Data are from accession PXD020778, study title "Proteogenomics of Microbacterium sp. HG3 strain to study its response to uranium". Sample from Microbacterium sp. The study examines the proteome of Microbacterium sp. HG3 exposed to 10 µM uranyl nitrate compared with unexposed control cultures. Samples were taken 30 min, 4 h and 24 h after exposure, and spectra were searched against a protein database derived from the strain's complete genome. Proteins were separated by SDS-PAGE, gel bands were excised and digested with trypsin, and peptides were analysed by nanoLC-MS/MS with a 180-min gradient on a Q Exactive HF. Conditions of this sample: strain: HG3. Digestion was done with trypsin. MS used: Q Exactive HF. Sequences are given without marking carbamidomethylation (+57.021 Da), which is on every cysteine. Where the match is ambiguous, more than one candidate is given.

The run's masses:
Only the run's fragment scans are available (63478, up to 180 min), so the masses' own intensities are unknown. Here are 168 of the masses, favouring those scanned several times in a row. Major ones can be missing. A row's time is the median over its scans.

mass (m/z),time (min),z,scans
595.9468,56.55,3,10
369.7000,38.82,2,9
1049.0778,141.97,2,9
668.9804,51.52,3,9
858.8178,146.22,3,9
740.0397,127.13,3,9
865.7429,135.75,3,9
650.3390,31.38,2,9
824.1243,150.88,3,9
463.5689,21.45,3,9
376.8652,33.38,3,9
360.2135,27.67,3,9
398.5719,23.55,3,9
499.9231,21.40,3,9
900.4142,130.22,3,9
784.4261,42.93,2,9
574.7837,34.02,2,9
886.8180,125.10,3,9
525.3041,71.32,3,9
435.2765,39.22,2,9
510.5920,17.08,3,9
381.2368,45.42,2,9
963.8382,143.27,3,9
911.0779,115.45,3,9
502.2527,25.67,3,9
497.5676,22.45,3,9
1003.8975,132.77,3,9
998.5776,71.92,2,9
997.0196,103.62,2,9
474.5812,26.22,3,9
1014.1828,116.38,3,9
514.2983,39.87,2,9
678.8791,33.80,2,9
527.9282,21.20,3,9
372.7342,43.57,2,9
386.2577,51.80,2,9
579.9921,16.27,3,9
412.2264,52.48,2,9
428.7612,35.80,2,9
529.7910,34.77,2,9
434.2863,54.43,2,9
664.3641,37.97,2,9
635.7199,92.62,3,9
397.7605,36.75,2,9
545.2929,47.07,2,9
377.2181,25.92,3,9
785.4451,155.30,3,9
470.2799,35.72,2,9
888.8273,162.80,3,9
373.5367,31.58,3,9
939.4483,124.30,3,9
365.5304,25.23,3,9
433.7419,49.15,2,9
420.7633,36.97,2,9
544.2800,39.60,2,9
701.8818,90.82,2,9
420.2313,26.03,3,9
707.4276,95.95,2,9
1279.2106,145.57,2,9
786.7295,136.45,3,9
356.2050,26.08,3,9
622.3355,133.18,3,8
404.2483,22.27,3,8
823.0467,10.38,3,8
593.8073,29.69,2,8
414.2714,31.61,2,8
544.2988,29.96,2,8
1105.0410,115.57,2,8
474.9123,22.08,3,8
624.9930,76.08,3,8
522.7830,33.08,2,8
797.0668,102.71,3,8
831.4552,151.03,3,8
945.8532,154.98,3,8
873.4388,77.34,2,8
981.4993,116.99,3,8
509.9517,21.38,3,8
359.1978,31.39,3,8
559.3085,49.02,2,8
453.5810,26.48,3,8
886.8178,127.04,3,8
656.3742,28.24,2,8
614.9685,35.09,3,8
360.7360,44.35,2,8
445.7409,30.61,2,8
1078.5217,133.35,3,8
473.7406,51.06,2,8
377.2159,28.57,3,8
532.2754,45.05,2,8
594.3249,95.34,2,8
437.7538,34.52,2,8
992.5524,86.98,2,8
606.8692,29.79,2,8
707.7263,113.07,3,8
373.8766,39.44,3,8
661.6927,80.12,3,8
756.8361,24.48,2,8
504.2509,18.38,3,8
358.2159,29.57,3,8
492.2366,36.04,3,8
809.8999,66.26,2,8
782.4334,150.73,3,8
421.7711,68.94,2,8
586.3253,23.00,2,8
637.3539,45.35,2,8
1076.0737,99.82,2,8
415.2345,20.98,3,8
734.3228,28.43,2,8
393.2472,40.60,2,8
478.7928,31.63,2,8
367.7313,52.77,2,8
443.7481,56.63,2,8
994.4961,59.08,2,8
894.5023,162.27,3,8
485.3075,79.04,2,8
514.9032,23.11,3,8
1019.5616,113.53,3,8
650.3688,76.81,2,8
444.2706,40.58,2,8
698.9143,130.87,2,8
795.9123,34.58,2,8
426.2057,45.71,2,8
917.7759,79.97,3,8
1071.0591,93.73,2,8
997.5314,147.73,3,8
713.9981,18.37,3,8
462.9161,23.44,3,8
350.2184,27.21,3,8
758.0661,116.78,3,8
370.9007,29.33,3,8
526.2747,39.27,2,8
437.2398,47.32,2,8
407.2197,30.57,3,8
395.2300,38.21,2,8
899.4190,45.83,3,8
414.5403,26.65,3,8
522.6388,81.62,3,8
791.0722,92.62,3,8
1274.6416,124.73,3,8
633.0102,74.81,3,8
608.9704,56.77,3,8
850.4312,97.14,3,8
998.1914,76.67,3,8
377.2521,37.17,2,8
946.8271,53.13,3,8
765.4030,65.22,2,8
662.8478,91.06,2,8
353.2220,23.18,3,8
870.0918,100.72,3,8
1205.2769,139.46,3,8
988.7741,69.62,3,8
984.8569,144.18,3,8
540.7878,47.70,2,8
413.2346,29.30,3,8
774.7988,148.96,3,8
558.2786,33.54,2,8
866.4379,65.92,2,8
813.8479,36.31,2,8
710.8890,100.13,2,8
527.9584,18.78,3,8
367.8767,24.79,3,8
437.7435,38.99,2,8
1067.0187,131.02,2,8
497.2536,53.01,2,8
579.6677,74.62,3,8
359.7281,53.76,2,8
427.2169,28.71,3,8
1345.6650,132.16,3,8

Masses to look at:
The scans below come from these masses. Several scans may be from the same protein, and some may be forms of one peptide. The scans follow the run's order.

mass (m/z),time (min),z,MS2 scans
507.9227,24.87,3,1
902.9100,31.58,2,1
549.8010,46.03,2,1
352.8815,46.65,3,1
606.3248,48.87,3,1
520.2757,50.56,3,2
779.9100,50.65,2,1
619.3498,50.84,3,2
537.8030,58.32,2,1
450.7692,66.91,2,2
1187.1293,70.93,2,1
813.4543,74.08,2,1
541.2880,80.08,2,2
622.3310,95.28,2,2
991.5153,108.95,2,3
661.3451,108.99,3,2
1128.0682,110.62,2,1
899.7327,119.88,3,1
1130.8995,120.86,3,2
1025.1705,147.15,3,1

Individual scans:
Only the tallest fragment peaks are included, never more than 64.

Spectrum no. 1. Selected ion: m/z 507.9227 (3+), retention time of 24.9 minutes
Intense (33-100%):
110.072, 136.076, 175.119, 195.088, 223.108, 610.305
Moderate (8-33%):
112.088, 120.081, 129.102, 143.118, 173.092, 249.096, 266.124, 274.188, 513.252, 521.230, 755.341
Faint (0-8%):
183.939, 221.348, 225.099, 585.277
Sequence: GHAFTAVDLPGHGSR
Est. probability: 90%
Fragment ions: 110.072 immonium H, 112.088 immonium R-NH3, 120.081 immonium F, 173.092 TA internal, 175.119 y1, 195.088 b2, 266.124 b3, 513.252 y5, 585.277 b6, 610.305 y6

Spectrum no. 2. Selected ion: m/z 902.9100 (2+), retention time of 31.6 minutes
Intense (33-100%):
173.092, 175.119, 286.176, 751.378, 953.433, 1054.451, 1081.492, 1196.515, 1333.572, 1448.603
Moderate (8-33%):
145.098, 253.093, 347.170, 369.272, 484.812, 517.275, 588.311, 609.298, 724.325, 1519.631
Sequence: TALADHDQSDYAGLGDR
Est. probability: 99%
Fragment ions: 145.098 a2, 173.092 b2, 175.119 y1, 253.093 DH internal, 286.176 b3, 347.170 y3, 517.275 y5, 588.311 y6, 609.298 b6, 724.325 b7, 751.378 y7, 953.433 y9, 1054.451 b10, 1081.492 y10, 1196.515 y11, 1333.572 y12, 1448.603 y13, 1519.631 y14

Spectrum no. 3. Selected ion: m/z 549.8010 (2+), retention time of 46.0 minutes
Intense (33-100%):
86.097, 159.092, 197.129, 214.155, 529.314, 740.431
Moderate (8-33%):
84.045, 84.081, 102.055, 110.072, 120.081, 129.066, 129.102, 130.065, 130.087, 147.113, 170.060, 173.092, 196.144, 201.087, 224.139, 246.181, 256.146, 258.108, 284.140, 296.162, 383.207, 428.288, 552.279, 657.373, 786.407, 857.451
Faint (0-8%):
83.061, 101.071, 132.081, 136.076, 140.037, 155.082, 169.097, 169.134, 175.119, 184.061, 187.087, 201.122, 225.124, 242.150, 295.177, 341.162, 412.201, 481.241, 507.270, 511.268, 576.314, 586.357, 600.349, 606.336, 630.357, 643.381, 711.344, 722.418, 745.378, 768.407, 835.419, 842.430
Sequence: QIAEGAPWVK
Est. probability: 99%
From: Phosphoenolpyruvate carboxykinase [GTP] (pckG, A0AAJ5SK89, Microbacterium maritypicum)
Fragment ions: 84.045 immonium E-H2O, 84.081 immonium K-NH3, 86.097 immonium L/I, 101.071 a1, 102.055 immonium E, 129.066 GA internal, 129.102 y1-H2O, 130.087 y1-NH3, 147.113 y1, 159.092 immonium W, 169.097 AP internal, 173.092 AE-CO internal, 201.087 AE internal, 214.155 a2, 224.139 b2-H2O, 225.124 b2-NH3, 242.150 b2, 246.181 y2, 256.146 PW-CO internal, 258.108 AEG internal, 284.140 PW internal, 295.177 b3-H2O, 296.162 b3-NH3, 383.207 PWV internal, 412.201 GAPW internal, 481.241 b5-H2O, 529.314 y4, 552.279 b6-H2O, 600.349 y5, 657.373 y6, 768.407 y7-H2O, 786.407 y7, 857.451 y8

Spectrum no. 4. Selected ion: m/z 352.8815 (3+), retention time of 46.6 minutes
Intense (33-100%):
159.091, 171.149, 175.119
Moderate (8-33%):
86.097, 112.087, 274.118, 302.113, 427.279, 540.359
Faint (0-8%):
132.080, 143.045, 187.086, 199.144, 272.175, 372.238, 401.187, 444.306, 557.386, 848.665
Sequence: VVDWIIRR
Est. probability: 99%
From: Phosphoenolpyruvate carboxykinase [GTP] (pckG, A0AAJ5SK89, Microbacterium maritypicum)
Fragment ions: 86.097 immonium L/I, 112.087 immonium R-NH3, 159.091 immonium W, 171.149 a2, 175.119 y1, 199.144 b2, 274.118 DW-CO internal, 302.113 DW internal, 372.238 y5²⁺, 427.279 y3-NH3, 444.306 y3, 540.359 y4-NH3, 557.386 y4

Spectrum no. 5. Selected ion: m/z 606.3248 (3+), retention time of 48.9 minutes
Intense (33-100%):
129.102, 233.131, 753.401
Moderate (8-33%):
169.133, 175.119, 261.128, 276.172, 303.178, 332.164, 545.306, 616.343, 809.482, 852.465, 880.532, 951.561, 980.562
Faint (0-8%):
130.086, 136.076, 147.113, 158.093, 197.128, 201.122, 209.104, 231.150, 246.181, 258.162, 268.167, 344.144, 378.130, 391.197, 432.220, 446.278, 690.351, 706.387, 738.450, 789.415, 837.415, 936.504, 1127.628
Sequence: KFDDIAFKVHALEQR
Est. probability: 90%
Fragment ions: 158.093 y1-NH3, 175.119 y1, 258.162 b2-H2O, 276.172 b2, 303.178 y2, 344.144 DDI internal, 378.130 FDD internal, 391.197 b3, 432.220 y3, 446.278 AFKV internal, 545.306 y4, 616.343 y5, 690.351 b6, 753.401 y6, 837.415 b7, 852.465 y7, 980.562 y8, 1127.628 y9

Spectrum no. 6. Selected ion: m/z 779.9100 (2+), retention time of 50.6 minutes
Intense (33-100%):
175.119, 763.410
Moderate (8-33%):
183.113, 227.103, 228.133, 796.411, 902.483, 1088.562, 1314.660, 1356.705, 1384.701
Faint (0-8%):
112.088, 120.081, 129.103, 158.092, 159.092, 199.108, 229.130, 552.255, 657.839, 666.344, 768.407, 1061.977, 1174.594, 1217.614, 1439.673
Sequence: LNPEWRPGSYLAR
Est. probability: 90%
From: Phosphoenolpyruvate carboxykinase [GTP] (pckG, A0AAJ5SK89, Microbacterium maritypicum)
Fragment ions: 112.088 immonium R-NH3, 158.092 y1-NH3, 159.092 immonium W, 175.119 y1, 199.108 PE-CO internal, 227.103 PE internal, 228.133 b2, 229.130 y2-NH3, 657.839 y11-NH3²⁺, 763.410 y7, 796.411 b6, 902.483 y8-NH3, 1088.562 y9-NH3, 1217.614 y10-NH3, 1314.660 y11-NH3, 1356.705 a12, 1384.701 b12

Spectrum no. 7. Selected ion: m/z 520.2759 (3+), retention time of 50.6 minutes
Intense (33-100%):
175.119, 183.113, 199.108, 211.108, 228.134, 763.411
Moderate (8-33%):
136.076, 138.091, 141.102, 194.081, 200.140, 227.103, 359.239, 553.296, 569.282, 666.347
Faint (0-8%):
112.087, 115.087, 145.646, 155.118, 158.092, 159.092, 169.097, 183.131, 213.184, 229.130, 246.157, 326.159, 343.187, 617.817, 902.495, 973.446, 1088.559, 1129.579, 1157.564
The same neutral mass as scan 6, in a different charge state and at about the same time. Recurring here: that scan's b2, y1 and y7.
Sequence: LNPEWRPGSYLAR
Est. probability: 99%
From: Phosphoenolpyruvate carboxykinase [GTP] (pckG, A0AAJ5SK89, Microbacterium maritypicum)
Fragment ions: 112.087 immonium R-NH3, 136.076 immonium Y, 158.092 y1-NH3, 159.092 immonium W, 175.119 y1, 199.108 PE-CO internal, 200.140 a2, 211.108 b2-NH3, 227.103 PE internal, 228.134 b2, 229.130 y2-NH3, 246.157 y2, 343.187 WR internal, 359.239 y3, 553.296 y9²⁺, 569.282 PEWR internal, 617.817 y10²⁺, 666.347 y6, 763.411 y7, 902.495 y8-NH3, 1088.559 y9-NH3

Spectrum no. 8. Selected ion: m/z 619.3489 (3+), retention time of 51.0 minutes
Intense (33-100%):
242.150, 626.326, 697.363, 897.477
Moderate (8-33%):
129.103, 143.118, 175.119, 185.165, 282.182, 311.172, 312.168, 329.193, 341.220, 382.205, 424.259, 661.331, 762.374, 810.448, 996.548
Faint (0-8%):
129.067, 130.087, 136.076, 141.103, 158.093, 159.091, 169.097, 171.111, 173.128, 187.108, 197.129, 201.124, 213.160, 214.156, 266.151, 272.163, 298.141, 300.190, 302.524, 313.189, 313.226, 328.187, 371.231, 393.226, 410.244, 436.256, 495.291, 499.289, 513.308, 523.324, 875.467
Sequence: not identified

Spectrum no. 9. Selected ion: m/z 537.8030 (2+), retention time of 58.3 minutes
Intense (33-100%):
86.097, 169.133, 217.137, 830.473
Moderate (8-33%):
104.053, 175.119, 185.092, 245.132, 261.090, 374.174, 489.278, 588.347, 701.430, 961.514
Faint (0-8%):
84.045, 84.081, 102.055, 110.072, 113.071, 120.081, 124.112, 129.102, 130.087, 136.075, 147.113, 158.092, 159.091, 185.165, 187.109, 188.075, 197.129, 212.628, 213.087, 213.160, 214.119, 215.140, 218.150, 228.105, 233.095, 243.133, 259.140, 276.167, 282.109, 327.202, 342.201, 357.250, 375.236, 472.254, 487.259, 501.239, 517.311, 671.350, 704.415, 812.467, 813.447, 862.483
Sequence: LMELVNVTR
Est. probability: 99%
Fragment ions: 84.045 immonium E-H2O, 86.097 immonium L/I, 102.055 immonium E, 104.053 immonium M, 158.092 y1-NH3, 175.119 y1, 185.165 LV-CO internal, 213.160 LV internal, 214.119 VN internal, 215.140 EL-CO internal, 217.137 a2, 233.095 ME-CO internal, 243.133 EL internal, 245.132 b2, 259.140 y2-NH3, 261.090 ME internal, 276.167 y2, 327.202 LVN internal, 342.201 ELV internal, 374.174 b3, 375.236 y3, 472.254 y4-NH3, 487.259 b4, 489.278 y4, 588.347 y5, 701.430 y6, 812.467 y7-H2O, 813.447 y7-NH3, 830.473 y7, 961.514 y8

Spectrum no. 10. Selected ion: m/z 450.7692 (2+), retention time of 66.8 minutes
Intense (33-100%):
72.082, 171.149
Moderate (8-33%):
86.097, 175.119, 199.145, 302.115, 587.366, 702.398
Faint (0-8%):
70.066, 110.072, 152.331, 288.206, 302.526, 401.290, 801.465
Against scan 4, the neutral mass is about 156.10 Da lighter. Shared peaks include that scan's b2 and y1. Moved by the same mass: scan 4's y3 to 288.206 (y2 here), y4 to 401.290 (y3 here).
Sequence: VVDWIIR
Est. probability: 99%
From: Phosphoenolpyruvate carboxykinase [GTP] (pckG, A0AAJ5SK89, Microbacterium maritypicum)
Fragment ions: 72.082 immonium V, 86.097 immonium L/I, 171.149 a2, 175.119 y1, 199.145 b2, 288.206 y2, 302.115 DW internal, 401.290 y3, 587.366 y4, 702.398 y5, 801.465 y6

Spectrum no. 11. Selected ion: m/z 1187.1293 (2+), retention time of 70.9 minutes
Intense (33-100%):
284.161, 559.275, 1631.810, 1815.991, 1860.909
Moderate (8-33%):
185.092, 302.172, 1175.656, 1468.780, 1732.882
Sequence: TTVVLQTYYEHRPIIPVGSAE
Est. probability: 60%
Fragment ions: 185.092 b2-H2O, 284.161 b3-H2O, 302.172 b3, 559.275 y6, 1175.656 y11

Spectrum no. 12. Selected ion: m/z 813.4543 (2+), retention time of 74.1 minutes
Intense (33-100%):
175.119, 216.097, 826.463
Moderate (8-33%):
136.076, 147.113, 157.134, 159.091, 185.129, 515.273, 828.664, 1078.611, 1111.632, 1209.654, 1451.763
Sequence: TNLAMLRPTIPGWR
Est. probability: 90%
From: Phosphoenolpyruvate carboxykinase [GTP] (pckG, A0AAJ5SK89, Microbacterium maritypicum)
Fragment ions: 157.134 LA-CO internal, 159.091 immonium W, 175.119 y1, 185.129 LA internal, 216.097 b2, 515.273 y4, 826.463 y7, 1078.611 y9-NH3, 1111.632 b10, 1209.654 y10-NH3, 1451.763 b13

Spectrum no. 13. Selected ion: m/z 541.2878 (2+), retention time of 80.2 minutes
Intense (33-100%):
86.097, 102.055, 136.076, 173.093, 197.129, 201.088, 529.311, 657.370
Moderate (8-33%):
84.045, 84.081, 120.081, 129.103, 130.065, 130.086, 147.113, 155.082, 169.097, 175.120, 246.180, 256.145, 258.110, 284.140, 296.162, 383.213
Against scan 3, this peptide measures about 17.03 Da lighter. The peaks in common include that scan's y1, y2, y4 and y6.
Sequence: (-17.03)-QIAEGAPWVK
Est. probability: 99%
From: Phosphoenolpyruvate carboxykinase [GTP] (pckG, A0AAJ5SK89, Microbacterium maritypicum)
Fragment ions: 84.045 a1, 84.081 immonium K-NH3, 86.097 immonium L/I, 102.055 immonium E, 129.103 y1-H2O, 130.086 y1-NH3, 147.113 y1, 169.097 AP internal, 173.093 AE-CO internal, 197.129 a2, 201.088 AE internal, 246.180 y2, 256.145 PW-CO internal, 258.110 AEG internal, 284.140 PW internal, 296.162 b3, 529.311 y4, 657.370 y6

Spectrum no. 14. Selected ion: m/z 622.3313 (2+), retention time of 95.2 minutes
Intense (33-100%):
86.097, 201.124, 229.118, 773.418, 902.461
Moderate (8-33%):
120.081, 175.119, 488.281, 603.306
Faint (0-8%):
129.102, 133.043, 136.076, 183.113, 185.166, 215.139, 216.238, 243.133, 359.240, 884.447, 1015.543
Sequence: DLLEGIDEAIR
Est. probability: 99%
From: Ribonuclease H (rnhA, A0AAJ6ARC2, Microbacterium maritypicum)
Fragment ions: 86.097 immonium L/I, 175.119 y1, 201.124 a2, 215.139 LE-CO internal, 229.118 b2, 243.133 LE internal, 359.240 y3, 488.281 y4, 603.306 y5, 773.418 y7, 884.447 y8-H2O, 902.461 y8, 1015.543 y9

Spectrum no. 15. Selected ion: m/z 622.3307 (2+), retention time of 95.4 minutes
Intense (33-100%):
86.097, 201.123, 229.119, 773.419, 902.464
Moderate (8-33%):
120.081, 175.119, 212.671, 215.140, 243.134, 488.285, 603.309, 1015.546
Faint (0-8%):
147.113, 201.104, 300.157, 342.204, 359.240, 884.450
Same precursor as scan 14 and at about the same time. Recurring here: that scan's b2, y1, y3, y4, y5, y7, y8 and y9.
Sequence: DLLEGIDEAIR
Est. probability: 99%
From: Ribonuclease H (rnhA, A0AAJ6ARC2, Microbacterium maritypicum)
Fragment ions: 86.097 immonium L/I, 175.119 y1, 201.123 a2, 215.140 LE-CO internal, 229.119 b2, 243.134 LE internal, 300.157 LEG internal, 342.204 b3, 359.240 y3, 488.285 y4, 603.309 y5, 773.419 y7, 884.450 y8-H2O, 902.464 y8, 1015.546 y9

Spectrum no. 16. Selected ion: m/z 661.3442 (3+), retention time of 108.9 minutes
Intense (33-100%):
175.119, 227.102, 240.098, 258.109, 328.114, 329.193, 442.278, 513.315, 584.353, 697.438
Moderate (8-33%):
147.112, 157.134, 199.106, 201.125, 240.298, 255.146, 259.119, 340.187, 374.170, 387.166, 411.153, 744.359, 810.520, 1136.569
Sequence: EQFPEIPDDTLLAAIGPR
Est. probability: 99%
From: Uroporphyrinogen-III synthase (NMQ05_16295, A0ACD4B4N8, Microbacterium maritypicum)
Fragment ions: 175.119 y1, 199.106 PE-CO internal, 227.102 PE internal, 240.098 b2-H2O, 255.146 y2-NH3, 258.109 b2, 328.114 PDD internal, 329.193 y3, 340.187 PEI internal, 374.170 FPE internal, 387.166 b3-H2O, 442.278 y4, 513.315 y5, 584.353 y6, 697.438 y7, 744.359 b6, 810.520 y8

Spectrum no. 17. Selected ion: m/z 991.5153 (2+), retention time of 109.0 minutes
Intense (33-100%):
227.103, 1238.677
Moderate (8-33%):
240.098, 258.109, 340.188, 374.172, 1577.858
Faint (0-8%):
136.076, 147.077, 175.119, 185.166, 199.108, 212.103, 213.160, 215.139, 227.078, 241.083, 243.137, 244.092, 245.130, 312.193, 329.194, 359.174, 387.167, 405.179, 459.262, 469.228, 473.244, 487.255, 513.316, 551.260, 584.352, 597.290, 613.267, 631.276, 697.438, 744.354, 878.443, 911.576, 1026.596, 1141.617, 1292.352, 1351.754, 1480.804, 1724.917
Same neutral mass as scan 16, at another charge and at about the same time. Recurring here: scan 16's b2, b6, y1, y3, y5, y6 and y7.
Sequence: EQFPEIPDDTLLAAIGPR
Est. probability: 99%
From: Uroporphyrinogen-III synthase (NMQ05_16295, A0ACD4B4N8, Microbacterium maritypicum)
Fragment ions: 175.119 y1, 199.108 PE-CO internal, 215.139 TL internal, 227.103 PE internal, 240.098 b2-H2O, 241.083 b2-NH3, 245.130 FP internal, 258.109 b2, 329.194 y3, 340.188 PEI internal, 374.172 FPE internal, 387.167 b3-H2O, 405.179 b3, 487.255 FPEI internal, 513.316 y5, 584.352 y6, 613.267 b5-H2O, 631.276 b5, 697.438 y7, 744.354 b6, 911.576 y9, 1026.596 y10, 1141.617 y11, 1238.677 y12, 1351.754 y13, 1480.804 y14, 1577.858 y15, 1724.917 y16

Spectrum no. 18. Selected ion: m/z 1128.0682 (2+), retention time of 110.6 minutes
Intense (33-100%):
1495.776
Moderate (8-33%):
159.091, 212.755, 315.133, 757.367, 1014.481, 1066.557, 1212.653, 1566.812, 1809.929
Sequence: SSASIGWAPVSVVGYDYDLLR
Est. probability: 60%
Fragment ions: 159.091 immonium W, 315.133 b4-H2O, 1014.481 y8, 1495.776 y13, 1566.812 y14, 1809.929 y16

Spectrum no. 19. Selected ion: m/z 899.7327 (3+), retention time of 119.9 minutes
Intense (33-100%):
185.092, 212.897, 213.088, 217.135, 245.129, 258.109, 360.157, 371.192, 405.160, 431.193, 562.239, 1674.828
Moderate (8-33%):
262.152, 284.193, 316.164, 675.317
Sequence: DPFAMLPFCGYNM(+15.99)ADYFGHWLK as its M+1 isotope
Est. probability: 55%
From: Phosphoenolpyruvate carboxykinase [GTP] (pckG, A0AAJ5SK89, Microbacterium maritypicum), if the peptide is right
Fragment ions: 185.092 a2, 213.088 b2, 217.135 PF-CO internal, 245.129 PF internal, 316.164 PFA internal, 360.157 b3, 405.160 PFC internal, 431.193 b4, 562.239 b5, 675.317 b6

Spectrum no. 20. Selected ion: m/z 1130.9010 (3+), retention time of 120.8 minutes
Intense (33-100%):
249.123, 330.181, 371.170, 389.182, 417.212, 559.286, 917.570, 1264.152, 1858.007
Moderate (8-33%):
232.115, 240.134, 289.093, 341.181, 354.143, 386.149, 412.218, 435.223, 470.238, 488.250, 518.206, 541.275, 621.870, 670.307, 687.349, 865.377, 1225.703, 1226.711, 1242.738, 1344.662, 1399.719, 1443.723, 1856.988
Sequence: FTVSAAQCPQISEDWEEAVPLDVILFGGRR
Est. probability: 60%
From: Phosphoenolpyruvate carboxykinase [GTP] (pckG, A0AAJ5SK89, Microbacterium maritypicum), if the peptide is right
Fragment ions: 249.123 b2, 330.181 b3-H2O, 386.149 QCP internal, 417.212 b4-H2O, 435.223 b4, 488.250 b5-H2O, 559.286 b6-H2O, 621.870 y11²⁺, 670.307 PQISED internal, 687.349 b7-H2O, 865.377 b8, 917.570 y8, 1225.703 y11-NH3, 1226.711 y11-NH3 isotope, 1242.738 y11, 1856.988 y16

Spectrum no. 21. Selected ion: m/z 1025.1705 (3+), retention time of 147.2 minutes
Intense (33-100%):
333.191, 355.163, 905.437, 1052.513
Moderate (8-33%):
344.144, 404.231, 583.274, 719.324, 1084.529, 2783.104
Sequence: VEDLNLDGLDIPAADLDELFSVDAEAWK
Est. probability: 90%
From: Phosphoenolpyruvate carboxykinase [GTP] (pckG, A0AAJ5SK89, Microbacterium maritypicum)
Fragment ions: 333.191 y2, 344.144 b3, 355.163 PAAD internal, 404.231 y3, 583.274 PAADLD internal, 719.324 y6, 905.437 y8, 1052.513 y9, 1084.529 b10

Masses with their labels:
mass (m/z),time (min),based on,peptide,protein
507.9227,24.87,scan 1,GHAFTAVDLPGHGSR,-
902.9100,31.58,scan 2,TALADHDQSDYAGLGDR,-
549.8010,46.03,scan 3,QIAEGAPWVK,pckG
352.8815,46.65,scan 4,VVDWIIRR,pckG
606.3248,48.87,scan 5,KFDDIAFKVHALEQR,-
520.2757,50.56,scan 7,LNPEWRPGSYLAR,pckG
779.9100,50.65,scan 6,LNPEWRPGSYLAR,pckG
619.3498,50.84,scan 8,unknown,-
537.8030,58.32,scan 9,LMELVNVTR,-
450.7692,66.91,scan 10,VVDWIIR,pckG
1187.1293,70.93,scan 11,TTVVLQTYYEHRPIIPVGSAE (uncertain),-
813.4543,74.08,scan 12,TNLAMLRPTIPGWR,pckG
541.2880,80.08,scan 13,(-17.03)-QIAEGAPWVK,pckG
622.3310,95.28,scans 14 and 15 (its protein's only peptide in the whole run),DLLEGIDEAIR,rnhA (rests on one peptide)
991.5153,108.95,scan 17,EQFPEIPDDTLLAAIGPR,Uroporphyrinogen-III synthase (A0ACD4B4N8)
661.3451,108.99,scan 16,EQFPEIPDDTLLAAIGPR,Uroporphyrinogen-III synthase (A0ACD4B4N8)
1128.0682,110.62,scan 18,SSASIGWAPVSVVGYDYDLLR (uncertain),-
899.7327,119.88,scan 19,DPFAMLPFCGYNM(+15.99)ADYFGHWLK as its M+1 isotope (uncertain),"pckG, if the peptide is right"
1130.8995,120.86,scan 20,FTVSAAQCPQISEDWEEAVPLDVILFGGRR (uncertain),"pckG, if the peptide is right"
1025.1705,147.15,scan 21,VEDLNLDGLDIPAADLDELFSVDAEAWK,pckG

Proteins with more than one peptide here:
- Scans 3, 4, 6, 7, 10, 12, 13 and 21: 6 peptides of Phosphoenolpyruvate carboxykinase [GTP] (pckG, A0AAJ5SK89, Microbacterium maritypicum). These scans cover residues 76-88, 184-193, 291-304, 533-540 and 558-585 of its 620 residues. Scans 19 and 20 may belong here too.